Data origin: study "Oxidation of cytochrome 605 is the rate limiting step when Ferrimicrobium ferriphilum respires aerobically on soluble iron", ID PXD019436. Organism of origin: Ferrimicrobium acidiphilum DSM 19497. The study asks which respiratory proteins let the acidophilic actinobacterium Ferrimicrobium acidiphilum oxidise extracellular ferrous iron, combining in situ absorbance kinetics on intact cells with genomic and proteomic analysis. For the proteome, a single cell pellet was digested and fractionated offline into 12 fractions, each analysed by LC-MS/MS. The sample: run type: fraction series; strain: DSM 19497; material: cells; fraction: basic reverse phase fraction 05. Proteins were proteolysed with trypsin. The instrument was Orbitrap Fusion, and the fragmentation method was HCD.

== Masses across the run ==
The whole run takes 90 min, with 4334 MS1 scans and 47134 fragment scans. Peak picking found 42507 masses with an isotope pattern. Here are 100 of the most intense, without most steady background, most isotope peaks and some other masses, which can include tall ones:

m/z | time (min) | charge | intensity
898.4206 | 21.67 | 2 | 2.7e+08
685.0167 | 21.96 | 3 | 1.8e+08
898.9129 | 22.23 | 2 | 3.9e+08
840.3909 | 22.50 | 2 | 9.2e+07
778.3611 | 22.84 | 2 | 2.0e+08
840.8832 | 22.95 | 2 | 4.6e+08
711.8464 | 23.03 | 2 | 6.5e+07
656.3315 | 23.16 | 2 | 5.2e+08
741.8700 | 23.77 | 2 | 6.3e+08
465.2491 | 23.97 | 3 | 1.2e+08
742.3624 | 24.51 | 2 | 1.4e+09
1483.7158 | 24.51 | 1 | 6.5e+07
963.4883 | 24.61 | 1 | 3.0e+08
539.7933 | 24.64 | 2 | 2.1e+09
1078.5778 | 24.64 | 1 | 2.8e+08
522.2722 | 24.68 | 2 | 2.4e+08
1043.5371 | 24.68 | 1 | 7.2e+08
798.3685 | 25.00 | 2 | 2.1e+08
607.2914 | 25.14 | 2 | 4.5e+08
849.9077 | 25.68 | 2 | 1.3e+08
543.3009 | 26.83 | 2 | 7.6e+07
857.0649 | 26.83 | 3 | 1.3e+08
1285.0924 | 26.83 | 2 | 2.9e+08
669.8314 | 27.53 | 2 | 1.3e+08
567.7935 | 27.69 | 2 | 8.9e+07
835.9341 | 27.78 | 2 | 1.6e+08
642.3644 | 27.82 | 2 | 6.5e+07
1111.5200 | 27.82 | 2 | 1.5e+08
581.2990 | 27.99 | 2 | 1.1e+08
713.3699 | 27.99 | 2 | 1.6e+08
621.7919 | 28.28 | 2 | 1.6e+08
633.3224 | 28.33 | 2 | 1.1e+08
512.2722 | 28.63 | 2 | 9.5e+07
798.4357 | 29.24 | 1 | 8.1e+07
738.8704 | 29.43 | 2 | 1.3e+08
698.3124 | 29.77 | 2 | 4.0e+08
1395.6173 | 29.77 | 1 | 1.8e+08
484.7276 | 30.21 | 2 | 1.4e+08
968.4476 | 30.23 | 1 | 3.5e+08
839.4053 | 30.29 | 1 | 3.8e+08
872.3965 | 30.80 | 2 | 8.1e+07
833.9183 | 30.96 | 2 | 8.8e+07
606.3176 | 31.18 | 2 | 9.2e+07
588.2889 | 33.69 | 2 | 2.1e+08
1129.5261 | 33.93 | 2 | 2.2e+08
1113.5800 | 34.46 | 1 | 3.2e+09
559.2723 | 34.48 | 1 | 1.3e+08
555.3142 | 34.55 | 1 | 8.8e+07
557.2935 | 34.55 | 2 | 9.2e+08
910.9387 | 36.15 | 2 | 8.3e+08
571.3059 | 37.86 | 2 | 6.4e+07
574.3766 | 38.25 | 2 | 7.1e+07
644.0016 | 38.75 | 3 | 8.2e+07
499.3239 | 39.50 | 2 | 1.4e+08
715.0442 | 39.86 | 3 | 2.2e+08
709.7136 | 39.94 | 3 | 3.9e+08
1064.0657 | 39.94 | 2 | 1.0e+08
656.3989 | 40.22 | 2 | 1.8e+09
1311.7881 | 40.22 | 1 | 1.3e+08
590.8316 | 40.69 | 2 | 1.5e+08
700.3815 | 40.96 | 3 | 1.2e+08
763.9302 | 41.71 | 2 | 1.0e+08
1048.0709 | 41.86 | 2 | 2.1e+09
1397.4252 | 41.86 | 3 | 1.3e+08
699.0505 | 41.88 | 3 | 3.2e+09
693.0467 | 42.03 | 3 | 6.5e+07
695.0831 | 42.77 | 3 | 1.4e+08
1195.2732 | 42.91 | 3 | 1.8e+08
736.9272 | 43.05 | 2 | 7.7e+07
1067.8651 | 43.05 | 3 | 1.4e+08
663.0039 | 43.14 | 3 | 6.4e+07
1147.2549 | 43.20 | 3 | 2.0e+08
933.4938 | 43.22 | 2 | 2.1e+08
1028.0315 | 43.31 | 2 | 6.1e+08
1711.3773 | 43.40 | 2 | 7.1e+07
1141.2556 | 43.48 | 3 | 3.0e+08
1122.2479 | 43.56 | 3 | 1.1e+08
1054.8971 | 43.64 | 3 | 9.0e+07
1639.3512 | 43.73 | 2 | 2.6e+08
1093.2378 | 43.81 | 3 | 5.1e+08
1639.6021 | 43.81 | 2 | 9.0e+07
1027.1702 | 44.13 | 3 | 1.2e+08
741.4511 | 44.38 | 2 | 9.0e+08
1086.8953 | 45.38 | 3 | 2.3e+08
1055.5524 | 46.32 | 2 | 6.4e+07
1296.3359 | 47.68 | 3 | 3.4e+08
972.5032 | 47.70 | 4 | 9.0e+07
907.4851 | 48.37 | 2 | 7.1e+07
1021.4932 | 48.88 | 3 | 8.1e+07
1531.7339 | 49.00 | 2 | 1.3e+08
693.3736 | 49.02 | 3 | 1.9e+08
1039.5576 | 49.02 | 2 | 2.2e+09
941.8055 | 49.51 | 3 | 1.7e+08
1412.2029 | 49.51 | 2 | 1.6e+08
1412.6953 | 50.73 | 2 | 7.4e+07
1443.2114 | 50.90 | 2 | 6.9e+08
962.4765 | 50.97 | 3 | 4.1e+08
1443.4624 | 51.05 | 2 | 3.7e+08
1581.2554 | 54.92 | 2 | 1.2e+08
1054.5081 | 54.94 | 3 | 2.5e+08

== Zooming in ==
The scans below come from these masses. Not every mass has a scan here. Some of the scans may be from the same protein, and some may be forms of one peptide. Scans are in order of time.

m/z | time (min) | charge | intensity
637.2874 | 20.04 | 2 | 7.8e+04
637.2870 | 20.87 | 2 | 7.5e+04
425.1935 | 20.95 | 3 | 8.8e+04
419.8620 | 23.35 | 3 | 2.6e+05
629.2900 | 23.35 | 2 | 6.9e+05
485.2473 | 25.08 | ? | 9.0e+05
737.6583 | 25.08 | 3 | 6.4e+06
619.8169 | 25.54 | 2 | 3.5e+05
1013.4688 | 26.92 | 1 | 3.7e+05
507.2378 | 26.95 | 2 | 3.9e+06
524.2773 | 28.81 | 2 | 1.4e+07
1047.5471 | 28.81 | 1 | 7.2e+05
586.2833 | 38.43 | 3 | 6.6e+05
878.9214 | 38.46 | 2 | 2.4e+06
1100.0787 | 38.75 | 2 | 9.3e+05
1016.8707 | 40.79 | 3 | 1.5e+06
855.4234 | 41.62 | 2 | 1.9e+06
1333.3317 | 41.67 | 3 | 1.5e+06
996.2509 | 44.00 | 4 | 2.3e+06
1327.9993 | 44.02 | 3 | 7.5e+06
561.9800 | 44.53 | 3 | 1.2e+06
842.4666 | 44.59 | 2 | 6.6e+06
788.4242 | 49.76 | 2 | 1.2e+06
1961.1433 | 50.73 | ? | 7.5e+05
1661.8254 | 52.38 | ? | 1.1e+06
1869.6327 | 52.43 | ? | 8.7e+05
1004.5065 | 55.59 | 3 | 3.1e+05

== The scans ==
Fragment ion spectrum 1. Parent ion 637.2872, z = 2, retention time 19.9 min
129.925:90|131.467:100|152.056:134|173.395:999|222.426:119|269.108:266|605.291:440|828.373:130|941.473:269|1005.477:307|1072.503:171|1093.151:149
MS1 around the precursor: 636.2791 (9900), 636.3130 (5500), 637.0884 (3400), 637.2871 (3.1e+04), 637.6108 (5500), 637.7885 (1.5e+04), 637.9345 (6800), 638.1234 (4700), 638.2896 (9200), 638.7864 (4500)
Fragment annotation: y9 at 1005.477, b2 at 269.108, y9-CH4SO at 941.473, y10-CH4SO at 1072.503, parent-CH4SO++ at 605.291
Candidate sequences:
1. HMLEM(ox)EASGPR (confidence 60%)

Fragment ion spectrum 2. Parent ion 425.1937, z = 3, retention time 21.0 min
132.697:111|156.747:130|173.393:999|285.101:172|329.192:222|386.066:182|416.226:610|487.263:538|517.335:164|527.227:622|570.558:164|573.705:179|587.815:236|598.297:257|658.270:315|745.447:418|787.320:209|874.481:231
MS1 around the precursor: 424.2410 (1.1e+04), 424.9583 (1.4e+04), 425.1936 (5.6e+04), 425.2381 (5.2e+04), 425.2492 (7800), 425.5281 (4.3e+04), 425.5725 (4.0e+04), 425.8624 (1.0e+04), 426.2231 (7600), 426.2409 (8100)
Fragment annotation: y3 at 329.192, y4 at 416.226, y5 at 487.263, b2 at 285.101, b4 at 527.227, b5 at 658.270, b6 at 787.320, y6-H2O at 598.297
Candidate sequences:
1. HM(ox)LEMEASGPR (confidence 99%)

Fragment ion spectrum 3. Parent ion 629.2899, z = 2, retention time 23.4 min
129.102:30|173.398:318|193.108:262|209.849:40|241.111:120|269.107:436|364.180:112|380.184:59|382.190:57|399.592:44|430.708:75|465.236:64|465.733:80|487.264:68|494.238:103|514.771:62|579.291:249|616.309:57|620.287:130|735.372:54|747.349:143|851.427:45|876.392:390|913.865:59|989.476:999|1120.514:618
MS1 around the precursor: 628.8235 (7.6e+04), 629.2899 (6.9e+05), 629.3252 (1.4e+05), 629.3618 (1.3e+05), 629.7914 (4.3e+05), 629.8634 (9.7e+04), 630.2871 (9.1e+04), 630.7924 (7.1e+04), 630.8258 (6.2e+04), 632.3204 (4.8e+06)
Fragment annotation: y5 at 487.264, y6 at 616.309, y7 at 747.349, y8 at 876.392, y9 at 989.476, y10 at 1120.514, b2 at 269.107, b3 at 382.190, b3-H2O at 364.180, a2 at 241.111, parent-H2O++ at 620.287
Candidate sequences:
1. HMLEMEASGPR (confidence 99%)

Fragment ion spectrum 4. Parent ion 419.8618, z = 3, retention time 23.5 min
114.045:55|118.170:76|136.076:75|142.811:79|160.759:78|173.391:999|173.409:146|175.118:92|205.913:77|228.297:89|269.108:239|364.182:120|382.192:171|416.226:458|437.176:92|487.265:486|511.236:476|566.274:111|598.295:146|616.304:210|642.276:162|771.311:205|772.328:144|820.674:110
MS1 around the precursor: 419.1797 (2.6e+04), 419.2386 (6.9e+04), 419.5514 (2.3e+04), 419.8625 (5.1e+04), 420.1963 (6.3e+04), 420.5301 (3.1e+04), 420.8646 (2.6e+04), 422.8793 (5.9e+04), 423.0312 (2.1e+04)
Same neutral mass as scan 3, at another charge and at about the same time. Shared peaks include scan 3's b2, b3, y5 and y6.
Fragment annotation: y1 at 175.118, y4 at 416.226, y5 at 487.265, y6 at 616.304, b2 at 269.108, b3 at 382.192, b4 at 511.236, b5 at 642.276, b6 at 771.311, y6-H2O at 598.295, b3-H2O at 364.182
Candidate sequences:
1. HMLEMEASGPR (confidence 99%)

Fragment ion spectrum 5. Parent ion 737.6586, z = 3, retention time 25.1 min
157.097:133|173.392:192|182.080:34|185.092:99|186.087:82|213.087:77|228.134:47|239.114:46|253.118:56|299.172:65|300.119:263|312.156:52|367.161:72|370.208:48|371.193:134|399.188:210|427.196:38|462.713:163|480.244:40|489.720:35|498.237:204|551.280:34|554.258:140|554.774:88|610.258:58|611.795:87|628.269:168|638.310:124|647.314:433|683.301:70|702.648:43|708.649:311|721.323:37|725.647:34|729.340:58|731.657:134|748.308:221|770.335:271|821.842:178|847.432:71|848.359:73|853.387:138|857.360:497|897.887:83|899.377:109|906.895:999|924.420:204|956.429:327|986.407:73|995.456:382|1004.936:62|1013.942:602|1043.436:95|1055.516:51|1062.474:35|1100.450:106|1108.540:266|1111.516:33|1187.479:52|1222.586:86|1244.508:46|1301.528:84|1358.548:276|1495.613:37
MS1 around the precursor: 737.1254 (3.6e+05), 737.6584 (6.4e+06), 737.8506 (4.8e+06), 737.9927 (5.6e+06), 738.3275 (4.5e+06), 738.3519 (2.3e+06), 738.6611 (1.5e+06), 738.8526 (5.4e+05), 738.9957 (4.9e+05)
Fragment annotation: y4 at 554.258, y5 at 683.301, y6 at 770.335, y7 at 899.377, y8 at 986.407, y9 at 1043.436, y10 at 1100.450, y11 at 1187.479, y12 at 1244.508, y13 at 1301.528, y14 at 1358.548, y15 at 1495.613, y15++ at 748.308, y16++ at 821.842, y17++ at 857.360, y18++ at 906.895, y19++ at 956.429, y20++ at 1013.942, y21++ at 1062.474, y21+++ at 708.649, b2 at 185.092, b3 at 300.119, b4 at 399.188, b12 at 1111.516, b16++ at 721.323, y17-H2O++ at 848.359, y18-H2O++ at 897.887, y20-H2O++ at 1004.936, b5-H2O at 480.244, b6-H2O at 551.280, a2 at 157.097, a4 at 371.193, parent-H2O+++ at 731.657, int PD at 213.087, int PDV at 312.156
Candidate sequences:
1. SPDVVAFHGGGSGGSESESYER (confidence 99%)

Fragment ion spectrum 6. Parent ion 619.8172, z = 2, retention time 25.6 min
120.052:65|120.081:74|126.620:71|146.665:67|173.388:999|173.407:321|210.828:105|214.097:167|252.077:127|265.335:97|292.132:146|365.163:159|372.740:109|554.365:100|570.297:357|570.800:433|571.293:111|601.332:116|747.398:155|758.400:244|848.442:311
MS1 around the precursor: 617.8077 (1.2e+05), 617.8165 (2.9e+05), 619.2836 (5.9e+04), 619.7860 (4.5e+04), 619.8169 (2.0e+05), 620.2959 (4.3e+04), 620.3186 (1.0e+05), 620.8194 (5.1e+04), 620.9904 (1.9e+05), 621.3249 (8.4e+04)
Fragment annotation: y7 at 747.398, y8 at 848.442, b3 at 292.132, imm(F) at 120.081
Candidate sequences:
1. FGSVTTGEIAEK (confidence 80%)

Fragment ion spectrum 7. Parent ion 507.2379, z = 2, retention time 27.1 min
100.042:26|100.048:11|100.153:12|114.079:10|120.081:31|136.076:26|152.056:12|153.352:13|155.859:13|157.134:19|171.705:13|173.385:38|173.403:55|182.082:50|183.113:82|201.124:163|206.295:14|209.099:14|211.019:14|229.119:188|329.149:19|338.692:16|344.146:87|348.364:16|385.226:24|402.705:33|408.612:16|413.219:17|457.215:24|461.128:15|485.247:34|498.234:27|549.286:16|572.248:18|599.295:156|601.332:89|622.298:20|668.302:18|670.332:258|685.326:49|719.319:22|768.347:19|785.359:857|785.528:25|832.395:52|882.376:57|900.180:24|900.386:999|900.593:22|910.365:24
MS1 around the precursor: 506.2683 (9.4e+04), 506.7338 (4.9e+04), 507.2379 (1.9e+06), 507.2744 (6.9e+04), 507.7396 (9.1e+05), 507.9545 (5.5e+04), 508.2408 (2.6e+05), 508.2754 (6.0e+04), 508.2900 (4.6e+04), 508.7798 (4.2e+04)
Fragment annotation: y1 at 182.082, y2 at 329.149, y3 at 485.247, y4 at 599.295, y5 at 670.332, y6 at 785.359, y7 at 900.386, b2 at 229.119, b3 at 344.146, b6 at 685.326, b7 at 832.395, y7-H2O at 882.376, b6-NH3 at 668.302, a2 at 201.124, parent-H2O++ at 498.234, int DANR at 457.215, imm(F) at 120.081, imm(Y) at 136.076
Candidate sequences:
1. IDDANRFY (confidence 99%)

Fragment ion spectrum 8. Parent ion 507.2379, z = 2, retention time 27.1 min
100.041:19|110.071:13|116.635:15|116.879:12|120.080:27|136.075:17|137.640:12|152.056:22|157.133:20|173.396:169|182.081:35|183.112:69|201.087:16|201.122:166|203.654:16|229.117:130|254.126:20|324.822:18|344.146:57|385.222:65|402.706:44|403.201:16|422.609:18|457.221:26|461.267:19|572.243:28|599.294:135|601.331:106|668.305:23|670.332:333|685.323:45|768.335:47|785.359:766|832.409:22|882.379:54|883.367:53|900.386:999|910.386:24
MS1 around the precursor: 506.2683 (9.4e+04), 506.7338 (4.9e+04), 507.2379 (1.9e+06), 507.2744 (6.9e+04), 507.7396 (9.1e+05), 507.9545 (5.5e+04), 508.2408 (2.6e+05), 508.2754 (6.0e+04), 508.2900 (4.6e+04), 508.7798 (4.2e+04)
The same precursor as scan 7 and at about the same time. Shared peaks include that scan's b2, b3, b6, y1, y4, y5, y6 and y7.
Fragment annotation: y1 at 182.081, y4 at 599.294, y5 at 670.332, y6 at 785.359, y7 at 900.386, b2 at 229.117, b3 at 344.146, b6 at 685.323, y6-NH3 at 768.335, y7-H2O at 882.379, y7-NH3 at 883.367, b6-NH3 at 668.305, a2 at 201.122, imm(F) at 120.080, imm(Y) at 136.075
Candidate sequences:
1. IDDANRFY (confidence 99%)

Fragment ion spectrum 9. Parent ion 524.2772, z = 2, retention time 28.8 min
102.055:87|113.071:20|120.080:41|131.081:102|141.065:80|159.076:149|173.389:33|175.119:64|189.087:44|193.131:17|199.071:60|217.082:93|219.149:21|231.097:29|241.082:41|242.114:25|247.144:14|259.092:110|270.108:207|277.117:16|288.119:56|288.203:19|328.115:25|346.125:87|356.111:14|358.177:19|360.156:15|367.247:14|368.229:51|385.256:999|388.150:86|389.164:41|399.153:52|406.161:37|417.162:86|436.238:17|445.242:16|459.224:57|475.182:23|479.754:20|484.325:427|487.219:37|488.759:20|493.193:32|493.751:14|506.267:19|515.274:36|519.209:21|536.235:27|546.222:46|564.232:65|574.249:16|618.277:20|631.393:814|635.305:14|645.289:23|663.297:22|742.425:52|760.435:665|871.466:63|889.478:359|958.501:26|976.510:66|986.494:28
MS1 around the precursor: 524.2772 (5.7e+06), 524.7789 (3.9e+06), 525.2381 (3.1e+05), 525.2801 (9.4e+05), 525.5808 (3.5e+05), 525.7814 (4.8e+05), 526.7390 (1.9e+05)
Fragment annotation: y1 at 175.119, y2 at 288.203, y3 at 385.256, y4 at 484.325, y5 at 631.393, y6 at 760.435, y7 at 889.478, y7++ at 445.242, y8 at 976.510, y8++ at 488.759, b2 at 159.076, b3 at 288.119, b4 at 417.162, b5 at 564.232, b6 at 663.297, y3-H2O at 367.247, y3-NH3 at 368.229, y6-H2O at 742.425, y7-H2O at 871.466, y7-H2O++ at 436.238, y8-H2O at 958.501, y8-H2O++ at 479.754, b2-H2O at 141.065, b3-H2O at 270.108, b4-H2O at 399.153, b5-H2O at 546.222, b6-H2O at 645.289, a2 at 131.081, a4 at 389.164, a5 at 536.235, a6 at 635.305, parent-H2O++ at 515.274, int SE-CO at 189.087, int SE-H2O at 199.071, int SE at 217.082, int FV-CO at 219.149, int EE-CO at 231.097, int EE-H2O at 241.082, int FV at 247.144, int EE at 259.092, int EF at 277.117, int SEE-H2O at 328.115, int SEE at 346.125, int EEF-H2O at 388.150, int EEF at 406.161, int SEEF at 493.193, imm(E) at 102.055, imm(F) at 120.080
Candidate sequences:
1. ASEEFVPIR (confidence 99%)

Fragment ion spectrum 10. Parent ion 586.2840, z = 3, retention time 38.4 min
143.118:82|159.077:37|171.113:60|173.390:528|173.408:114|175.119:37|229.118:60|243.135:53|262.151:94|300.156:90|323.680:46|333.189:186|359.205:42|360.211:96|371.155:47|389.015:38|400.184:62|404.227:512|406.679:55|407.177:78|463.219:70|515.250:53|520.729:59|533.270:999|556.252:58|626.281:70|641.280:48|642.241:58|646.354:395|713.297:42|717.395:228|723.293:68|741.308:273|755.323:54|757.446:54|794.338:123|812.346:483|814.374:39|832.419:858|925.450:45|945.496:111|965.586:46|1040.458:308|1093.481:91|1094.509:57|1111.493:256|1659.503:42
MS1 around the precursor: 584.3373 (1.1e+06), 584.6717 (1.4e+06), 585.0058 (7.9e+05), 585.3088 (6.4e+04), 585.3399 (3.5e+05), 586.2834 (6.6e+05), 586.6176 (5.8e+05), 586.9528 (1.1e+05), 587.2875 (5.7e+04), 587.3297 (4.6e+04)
Fragment annotation: y1 at 175.119, y2 at 262.151, y3 at 333.189, y4 at 404.227, y5 at 533.270, y6 at 646.354, y6++ at 323.680, y7 at 717.395, y8 at 832.419, y9 at 945.496, b2 at 171.113, b5 at 400.184, b7 at 626.281, b8 at 741.308, b9 at 812.346, b11 at 1040.458, b12 at 1111.493, b8-H2O at 723.293, b9-H2O at 794.338, b12-H2O at 1093.481, a2 at 143.118, int AS at 159.077, int ID at 229.118, int LE at 243.135, int DAI at 300.156, int PEDAID at 641.280
Candidate sequences:
1. VADGGPEDAIDALEAASR (confidence 99%)

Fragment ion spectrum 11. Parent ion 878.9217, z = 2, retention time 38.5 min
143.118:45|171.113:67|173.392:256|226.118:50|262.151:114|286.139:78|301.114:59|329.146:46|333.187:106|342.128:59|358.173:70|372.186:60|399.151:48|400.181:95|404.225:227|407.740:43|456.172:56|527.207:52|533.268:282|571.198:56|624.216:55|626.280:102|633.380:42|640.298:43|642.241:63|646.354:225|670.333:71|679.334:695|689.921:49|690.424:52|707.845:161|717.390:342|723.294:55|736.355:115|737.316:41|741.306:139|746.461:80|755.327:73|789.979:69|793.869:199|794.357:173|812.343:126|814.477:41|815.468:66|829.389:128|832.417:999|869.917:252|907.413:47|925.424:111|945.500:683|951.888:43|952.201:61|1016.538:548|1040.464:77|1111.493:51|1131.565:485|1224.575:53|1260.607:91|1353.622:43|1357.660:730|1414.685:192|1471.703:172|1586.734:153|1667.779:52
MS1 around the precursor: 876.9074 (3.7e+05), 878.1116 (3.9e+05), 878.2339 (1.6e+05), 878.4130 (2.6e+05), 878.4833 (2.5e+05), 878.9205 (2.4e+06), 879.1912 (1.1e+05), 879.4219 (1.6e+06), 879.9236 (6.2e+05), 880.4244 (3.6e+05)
Same neutral mass as scan 10, at another charge and at about the same time. Recurring here: that scan's y2, y3, y4, y5, y6, y7, y8 and y9.
Fragment annotation: y2 at 262.151, y3 at 333.187, y4 at 404.225, y5 at 533.268, y6 at 646.354, y7 at 717.390, y8 at 832.417, y9 at 945.500, y10 at 1016.538, y11 at 1131.565, y12 at 1260.607, y13 at 1357.660, y13++ at 679.334, y14 at 1414.685, y14++ at 707.845, y15 at 1471.703, y15++ at 736.355, y16 at 1586.734, y16++ at 793.869, y17++ at 829.389, b2 at 171.113, b3 at 286.139, b5 at 400.181, b7 at 626.280, b8 at 741.306, b9 at 812.343, b10 at 925.424, b12 at 1111.493, b13 at 1224.575, b14 at 1353.622, y13-H2O++ at 670.333, b8-H2O at 723.294, b10-H2O at 907.413, a2 at 143.118, a5 at 372.186, parent-H2O++ at 869.917, int ADGG at 301.114, int PED at 342.128, int GPED at 399.151
Candidate sequences:
1. VADGGPEDAIDALEAASR (confidence 99%)

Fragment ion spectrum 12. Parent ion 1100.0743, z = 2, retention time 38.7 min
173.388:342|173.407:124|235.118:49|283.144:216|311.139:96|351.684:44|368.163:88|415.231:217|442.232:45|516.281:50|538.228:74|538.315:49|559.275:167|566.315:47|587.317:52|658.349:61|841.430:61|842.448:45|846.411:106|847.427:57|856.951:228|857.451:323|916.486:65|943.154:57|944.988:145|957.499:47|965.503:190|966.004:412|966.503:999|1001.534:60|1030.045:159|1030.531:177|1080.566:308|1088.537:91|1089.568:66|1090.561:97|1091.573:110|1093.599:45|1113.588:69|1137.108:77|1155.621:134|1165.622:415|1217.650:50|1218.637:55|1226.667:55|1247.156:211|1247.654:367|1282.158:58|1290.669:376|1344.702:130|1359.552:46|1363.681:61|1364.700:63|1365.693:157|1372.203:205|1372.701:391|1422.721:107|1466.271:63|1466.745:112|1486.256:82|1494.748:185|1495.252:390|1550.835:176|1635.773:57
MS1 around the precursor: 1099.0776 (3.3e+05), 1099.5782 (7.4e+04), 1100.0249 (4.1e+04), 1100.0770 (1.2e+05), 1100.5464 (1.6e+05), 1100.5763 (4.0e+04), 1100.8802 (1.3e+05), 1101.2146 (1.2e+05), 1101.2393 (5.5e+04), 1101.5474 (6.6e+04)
Fragment annotation: -
Candidate sequences: unidentified

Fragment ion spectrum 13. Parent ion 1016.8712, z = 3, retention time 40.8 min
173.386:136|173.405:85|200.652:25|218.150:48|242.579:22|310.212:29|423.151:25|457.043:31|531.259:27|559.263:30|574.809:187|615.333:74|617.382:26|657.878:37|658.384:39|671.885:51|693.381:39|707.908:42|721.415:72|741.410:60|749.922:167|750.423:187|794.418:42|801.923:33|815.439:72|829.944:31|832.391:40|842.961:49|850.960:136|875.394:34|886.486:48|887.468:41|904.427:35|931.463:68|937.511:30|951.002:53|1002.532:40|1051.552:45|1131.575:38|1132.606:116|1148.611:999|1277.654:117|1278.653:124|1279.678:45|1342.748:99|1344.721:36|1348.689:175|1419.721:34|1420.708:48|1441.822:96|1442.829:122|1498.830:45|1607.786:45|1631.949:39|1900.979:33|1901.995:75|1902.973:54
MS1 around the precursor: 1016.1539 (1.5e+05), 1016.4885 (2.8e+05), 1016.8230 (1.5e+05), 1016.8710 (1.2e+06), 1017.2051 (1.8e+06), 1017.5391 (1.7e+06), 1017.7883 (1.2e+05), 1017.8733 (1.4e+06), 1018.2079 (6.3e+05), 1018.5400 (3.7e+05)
Fragment annotation: y2 at 218.150, y8 at 937.511, y10 at 1051.552, y11 at 1148.611, y11++ at 574.809, y12 at 1277.654, y13 at 1348.689, y14 at 1419.721, y16 at 1607.786, b12 at 1132.606, b13++ at 615.333, b14 at 1342.748, b14++ at 671.885, b15 at 1441.822, b15++ at 721.415, b16 at 1498.830, b16++ at 749.922, b17++ at 815.439, b18++ at 850.960, b19++ at 886.486, b20 at 1900.979, b20++ at 951.002, y11-NH3 at 1131.575, b16-NH3++ at 741.410, int PIV at 310.212, b16++ isotope at 750.423, y12 isotope at 1278.653, b15 isotope at 1442.829, b20 isotope at 1901.995
Candidate sequences:
1. ITGLSGAHPLNAPIVGMAAEPGGTGYWLVAK (confidence 45%)
2. LTGLSGAHPLNAPIVGMAAEPGGTGYWLVAK (confidence 45%)

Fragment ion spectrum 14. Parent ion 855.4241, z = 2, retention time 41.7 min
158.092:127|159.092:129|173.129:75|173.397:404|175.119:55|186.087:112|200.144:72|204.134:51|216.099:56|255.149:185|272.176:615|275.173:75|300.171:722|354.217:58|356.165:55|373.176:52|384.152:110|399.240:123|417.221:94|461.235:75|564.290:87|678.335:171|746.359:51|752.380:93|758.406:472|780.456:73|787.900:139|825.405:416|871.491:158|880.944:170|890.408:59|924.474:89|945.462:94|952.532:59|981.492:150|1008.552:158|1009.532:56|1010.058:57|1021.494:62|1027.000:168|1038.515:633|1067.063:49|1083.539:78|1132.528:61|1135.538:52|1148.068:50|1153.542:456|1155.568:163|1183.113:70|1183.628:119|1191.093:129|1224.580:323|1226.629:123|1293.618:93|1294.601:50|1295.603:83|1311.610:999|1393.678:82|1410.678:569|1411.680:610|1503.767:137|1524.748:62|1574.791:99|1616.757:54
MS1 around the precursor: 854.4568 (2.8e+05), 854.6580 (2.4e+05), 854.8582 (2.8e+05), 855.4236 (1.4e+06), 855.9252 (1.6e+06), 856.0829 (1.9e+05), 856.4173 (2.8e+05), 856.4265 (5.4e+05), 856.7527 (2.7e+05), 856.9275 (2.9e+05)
Fragment annotation: y1 at 175.119, y4 at 417.221, y5 at 564.290, y6 at 678.335, y7 at 825.405, y8 at 924.474, y9 at 981.492, y10 at 1038.515, y11 at 1153.542, y12 at 1224.580, y13 at 1311.610, y14 at 1410.678, b2 at 300.171, b3 at 399.240, b12 at 1293.618, y1-NH3 at 158.092, y10-NH3 at 1021.494, y11-H2O at 1135.538, a2 at 272.176, int NA at 186.087, int VSAD at 373.176, imm(W) at 159.092, y14 isotope at 1411.680
Candidate sequences:
1. WLVSADGGVFNFGNAR (confidence 99%)

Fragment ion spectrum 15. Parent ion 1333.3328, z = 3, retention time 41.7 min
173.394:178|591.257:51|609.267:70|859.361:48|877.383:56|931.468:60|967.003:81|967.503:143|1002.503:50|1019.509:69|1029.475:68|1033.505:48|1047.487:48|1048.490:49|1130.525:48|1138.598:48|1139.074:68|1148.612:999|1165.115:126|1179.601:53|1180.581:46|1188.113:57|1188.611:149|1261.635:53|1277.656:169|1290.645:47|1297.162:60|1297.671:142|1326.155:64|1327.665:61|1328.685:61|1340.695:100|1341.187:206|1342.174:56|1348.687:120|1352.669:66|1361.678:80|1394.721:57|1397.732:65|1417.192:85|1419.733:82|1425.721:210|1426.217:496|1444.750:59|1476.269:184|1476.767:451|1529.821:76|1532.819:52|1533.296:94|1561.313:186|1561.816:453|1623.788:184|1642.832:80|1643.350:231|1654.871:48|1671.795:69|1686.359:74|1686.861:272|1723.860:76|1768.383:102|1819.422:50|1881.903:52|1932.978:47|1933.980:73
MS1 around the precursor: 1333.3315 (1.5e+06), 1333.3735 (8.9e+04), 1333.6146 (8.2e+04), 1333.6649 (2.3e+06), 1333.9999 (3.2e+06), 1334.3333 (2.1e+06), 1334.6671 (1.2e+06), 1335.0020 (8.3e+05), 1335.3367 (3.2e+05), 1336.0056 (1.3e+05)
Fragment annotation: y11 at 1148.612, y12 at 1277.656, y13 at 1348.687, y14 at 1419.733, y16 at 1623.788, y19 at 1932.978, y19++ at 967.003, y20++ at 1002.503, y26++ at 1297.162, y27++ at 1340.695, y29++ at 1425.721, y30++ at 1476.269, y31++ at 1532.819, y32++ at 1561.313, y33++ at 1642.832, y34++ at 1686.359, b8 at 877.383, b10 at 1047.487, b21++ at 1033.505, b24++ at 1188.113, b6-H2O at 609.267, b8-H2O at 859.361, b10-H2O at 1029.475, b11-H2O at 1130.525, b24-NH3++ at 1179.601, b28-NH3++ at 1352.669, b29-NH3++ at 1417.192, b38-H2O++ at 1881.903, parent-NH3+++ at 1327.665, y19++ isotope at 967.503, b10 isotope at 1048.490, b24++ isotope at 1188.611, y26++ isotope at 1297.671, y27++ isotope at 1341.187, y29++ isotope at 1426.217, y30++ isotope at 1476.767, y32++ isotope at 1561.816, y34++ isotope at 1686.861, y19 isotope at 1933.980
Candidate sequences:
1. FAGSTYSYGITGLSGAHPLNAPIVGM(ox)AAEPGGTGYWLVAK (confidence 90%)

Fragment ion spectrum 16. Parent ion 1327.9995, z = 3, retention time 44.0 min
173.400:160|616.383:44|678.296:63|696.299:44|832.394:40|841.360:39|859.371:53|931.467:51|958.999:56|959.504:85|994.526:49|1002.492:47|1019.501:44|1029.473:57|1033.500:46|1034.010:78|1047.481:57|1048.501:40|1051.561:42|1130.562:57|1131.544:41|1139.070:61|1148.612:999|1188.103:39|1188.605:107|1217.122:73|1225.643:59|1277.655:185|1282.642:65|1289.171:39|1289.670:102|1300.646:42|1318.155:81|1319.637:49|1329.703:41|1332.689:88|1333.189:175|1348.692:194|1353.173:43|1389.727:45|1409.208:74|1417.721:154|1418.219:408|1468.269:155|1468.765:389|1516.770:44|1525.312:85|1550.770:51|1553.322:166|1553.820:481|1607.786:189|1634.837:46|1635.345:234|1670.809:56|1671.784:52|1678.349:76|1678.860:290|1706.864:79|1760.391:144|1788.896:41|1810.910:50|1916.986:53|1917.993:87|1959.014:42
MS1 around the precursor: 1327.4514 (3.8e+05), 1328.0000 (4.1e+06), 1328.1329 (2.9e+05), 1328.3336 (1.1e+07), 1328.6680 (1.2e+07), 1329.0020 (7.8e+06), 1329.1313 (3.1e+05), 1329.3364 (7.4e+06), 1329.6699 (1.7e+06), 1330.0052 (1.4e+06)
Compared with scan 15, the neutral mass is about 16.00 Da lighter. Recurring here: that scan's b10, b21++, b24++, y11, y12 and y13. Moved by the same mass, divided by the ion's charge: scan 15's y16 to 1607.786, y19 to 1916.986, y19++ to 958.999, y26++ to 1289.171, y27++ to 1332.689.
Fragment annotation: y5 at 616.383, y9 at 994.526, y10 at 1051.561, y11 at 1148.612, y12 at 1277.655, y13 at 1348.692, y15 at 1550.770, y16 at 1607.786, y17 at 1706.864, y19 at 1916.986, y19++ at 958.999, y26++ at 1289.171, y27++ at 1332.689, y30++ at 1468.269, y32++ at 1553.322, y33++ at 1634.837, y34++ at 1678.349, y39++ at 1917.993, b10 at 1047.481, b17 at 1670.809, b21++ at 1033.500, b24++ at 1188.103, b28++ at 1353.173, b29++ at 1417.721, b7-H2O at 696.299, b8-H2O at 859.371, b10-H2O at 1029.473, b13-H2O at 1300.646, b29-NH3++ at 1409.208, y19++ isotope at 959.504, b21++ isotope at 1034.010, b24++ isotope at 1188.605, y26++ isotope at 1289.670, y27++ isotope at 1333.189, b29++ isotope at 1418.219, y30++ isotope at 1468.765, y32++ isotope at 1553.820, y34++ isotope at 1678.860
Candidate sequences:
1. FAGSTYSYGITGLSGAHPLNAPIVGMAAEPGGTGYWLVAK (confidence 90%)

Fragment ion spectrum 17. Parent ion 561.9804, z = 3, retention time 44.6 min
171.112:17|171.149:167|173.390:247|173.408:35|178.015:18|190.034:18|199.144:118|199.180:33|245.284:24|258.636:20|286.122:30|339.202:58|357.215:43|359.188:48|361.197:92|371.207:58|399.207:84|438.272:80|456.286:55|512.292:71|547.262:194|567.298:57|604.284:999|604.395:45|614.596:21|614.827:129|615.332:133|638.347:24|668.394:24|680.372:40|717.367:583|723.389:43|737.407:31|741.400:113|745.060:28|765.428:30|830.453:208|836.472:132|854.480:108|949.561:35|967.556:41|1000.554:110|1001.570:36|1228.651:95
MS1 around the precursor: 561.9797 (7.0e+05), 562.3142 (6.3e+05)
Fragment annotation: y2 at 361.197, y4 at 547.262, y5 at 604.284, y6 at 717.367, y6++ at 359.188, y7 at 830.453, y9 at 1000.554, y11 at 1228.651, y11++ at 614.827, b2 at 199.144, b4 at 357.215, b5 at 456.286, b8 at 741.400, b9 at 854.480, b10 at 967.556, b4-H2O at 339.202, b5-H2O at 438.272, b8-H2O at 723.389, b9-H2O at 836.472, b10-H2O at 949.561, a2 at 171.149, int VA at 171.112, int PMG at 286.122, int PMGL at 399.207, int PMGLL at 512.292, y11++ isotope at 615.332
Candidate sequences:
1. VVASVPMGLLIGGEWR (confidence 99%)

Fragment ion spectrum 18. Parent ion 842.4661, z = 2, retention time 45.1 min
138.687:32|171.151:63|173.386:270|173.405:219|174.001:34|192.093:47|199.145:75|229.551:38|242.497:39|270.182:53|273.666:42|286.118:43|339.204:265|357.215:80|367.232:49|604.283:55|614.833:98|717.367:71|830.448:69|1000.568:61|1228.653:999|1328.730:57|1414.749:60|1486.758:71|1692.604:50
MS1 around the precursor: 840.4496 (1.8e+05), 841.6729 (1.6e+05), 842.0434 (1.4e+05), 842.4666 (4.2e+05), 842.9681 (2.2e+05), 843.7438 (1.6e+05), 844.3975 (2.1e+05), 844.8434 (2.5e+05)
Same neutral mass as scan 17, in a different charge state. Shared peaks include scan 17's b2, b4, y5, y6, y7, y9, y11 and y11++.
Fragment annotation: y5 at 604.283, y6 at 717.367, y7 at 830.448, y9 at 1000.568, y11 at 1228.653, y11++ at 614.833, y13 at 1414.749, b2 at 199.145, b3 at 270.182, b4 at 357.215, b4-H2O at 339.204, a2 at 171.151
Candidate sequences:
1. VVASVPMGLLIGGEWR (confidence 99%)

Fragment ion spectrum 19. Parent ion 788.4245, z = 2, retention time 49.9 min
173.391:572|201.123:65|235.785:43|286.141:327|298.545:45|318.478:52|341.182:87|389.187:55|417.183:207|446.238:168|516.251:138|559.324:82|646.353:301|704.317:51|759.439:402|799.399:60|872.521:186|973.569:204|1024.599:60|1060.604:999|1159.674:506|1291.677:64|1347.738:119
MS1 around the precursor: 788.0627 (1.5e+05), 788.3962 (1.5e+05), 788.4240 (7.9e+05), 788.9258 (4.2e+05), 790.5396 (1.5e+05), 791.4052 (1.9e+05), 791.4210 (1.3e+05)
Fragment annotation: y4 at 446.238, y5 at 559.324, y6 at 646.353, y7 at 759.439, y8 at 872.521, y9 at 973.569, y10 at 1060.604, y11 at 1159.674, y13 at 1347.738, b3 at 286.141, b4 at 417.183, b5 at 516.251, b8-H2O at 799.399, a2 at 201.123, a4 at 389.187
Candidate sequences:
1. DLGMVSTLLSLGVDR (confidence 99%)

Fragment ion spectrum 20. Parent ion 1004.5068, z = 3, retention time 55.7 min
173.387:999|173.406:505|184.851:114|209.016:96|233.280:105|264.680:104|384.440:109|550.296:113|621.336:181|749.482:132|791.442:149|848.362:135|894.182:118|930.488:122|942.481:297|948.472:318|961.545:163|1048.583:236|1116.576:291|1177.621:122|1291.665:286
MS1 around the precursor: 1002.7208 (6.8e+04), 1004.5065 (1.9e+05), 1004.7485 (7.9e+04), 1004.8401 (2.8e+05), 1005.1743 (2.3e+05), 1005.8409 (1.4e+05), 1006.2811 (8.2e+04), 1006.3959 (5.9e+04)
Fragment annotation: y4 at 550.296, y5 at 621.336, y7 at 791.442, y9 at 961.545, y10 at 1048.583, y11 at 1177.621, y12 at 1291.665, y17++ at 948.472, b10 at 1116.576
Candidate sequences:
1. LGTC(cam)MIDVLLPQTFMNESGLAVAEFVR (confidence 90%)

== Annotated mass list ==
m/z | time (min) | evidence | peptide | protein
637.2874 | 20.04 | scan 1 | HMLEM(ox)EASGPR (uncertain) | Uncharacterized protein (A0A0D8FU33), if the peptide is right
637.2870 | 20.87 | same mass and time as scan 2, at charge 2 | HM(ox)LEMEASGPR | Uncharacterized protein (A0A0D8FU33)
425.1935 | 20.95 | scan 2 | HM(ox)LEMEASGPR | Uncharacterized protein (A0A0D8FU33)
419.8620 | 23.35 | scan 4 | HMLEMEASGPR | Uncharacterized protein (A0A0D8FU33)
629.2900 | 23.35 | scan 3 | HMLEMEASGPR | Uncharacterized protein (A0A0D8FU33)
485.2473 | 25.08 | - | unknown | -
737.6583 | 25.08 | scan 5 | SPDVVAFHGGGSGGSESESYER | Uncharacterized protein (A0A0D8FU33)
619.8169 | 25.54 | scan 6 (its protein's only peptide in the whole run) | FGSVTTGEIAEK (uncertain) | rplI, if the peptide is right (rests on one peptide)
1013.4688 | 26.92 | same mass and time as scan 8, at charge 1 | IDDANRFY | Uncharacterized protein (A0A0D8FU33)
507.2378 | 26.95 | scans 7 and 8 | IDDANRFY | Uncharacterized protein (A0A0D8FU33)
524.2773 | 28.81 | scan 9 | ASEEFVPIR | Uncharacterized protein (A0A0D8FU33)
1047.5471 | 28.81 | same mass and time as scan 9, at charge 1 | ASEEFVPIR | Uncharacterized protein (A0A0D8FU33)
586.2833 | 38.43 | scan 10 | VADGGPEDAIDALEAASR | gabD2
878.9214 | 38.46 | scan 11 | VADGGPEDAIDALEAASR | gabD2
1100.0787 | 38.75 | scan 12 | unknown | -
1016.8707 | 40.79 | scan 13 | ITGLSGAHPLNAPIVGMAAEPGGTGYWLVAK (I or L uncertain) | SCP domain-containing protein (A0A0D8FR53)
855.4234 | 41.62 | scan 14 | WLVSADGGVFNFGNAR | Uncharacterized protein (A0A0D8FXQ7)
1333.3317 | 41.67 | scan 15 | FAGSTYSYGITGLSGAHPLNAPIVGM(ox)AAEPGGTGYWLVAK | SCP domain-containing protein (A0A0D8FR53)
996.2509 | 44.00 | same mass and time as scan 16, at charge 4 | FAGSTYSYGITGLSGAHPLNAPIVGMAAEPGGTGYWLVAK | SCP domain-containing protein (A0A0D8FR53)
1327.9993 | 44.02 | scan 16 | FAGSTYSYGITGLSGAHPLNAPIVGMAAEPGGTGYWLVAK | SCP domain-containing protein (A0A0D8FR53)
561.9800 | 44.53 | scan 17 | VVASVPMGLLIGGEWR | gabD2
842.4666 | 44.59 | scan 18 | VVASVPMGLLIGGEWR | gabD2
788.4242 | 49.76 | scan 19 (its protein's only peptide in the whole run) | DLGMVSTLLSLGVDR | priA2 (rests on one peptide)
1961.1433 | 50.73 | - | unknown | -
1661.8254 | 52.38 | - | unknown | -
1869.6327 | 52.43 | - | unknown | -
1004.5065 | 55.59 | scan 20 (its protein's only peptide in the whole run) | LGTC(cam)MIDVLLPQTFMNESGLAVAEFVR | pth (rests on one peptide)

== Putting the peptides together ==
- Scans 2, 3, 4, 5, 7, 8 and 9: 4 peptides of Uncharacterized protein (FEAC_14270, A0A0D8FU33). These scans cover residues 6-14, 146-156, 173-194 and 254-261 of its 290 residues. Scan 1 may belong here too.
- Scans 10, 11, 17 and 18: 2 peptides of Succinate-semialdehyde dehydrogenase [NADP(+)] GabD (gabD2, A0A0D8FTL2). These scans cover residues 10-25 and 47-64 of its 489 residues.
- Scans 13, 15 and 16: 2 peptides of SCP domain-containing protein (FEAC_26540, A0A0D8FR53). These scans cover residues 93-123 and 135-174 of its 618 residues.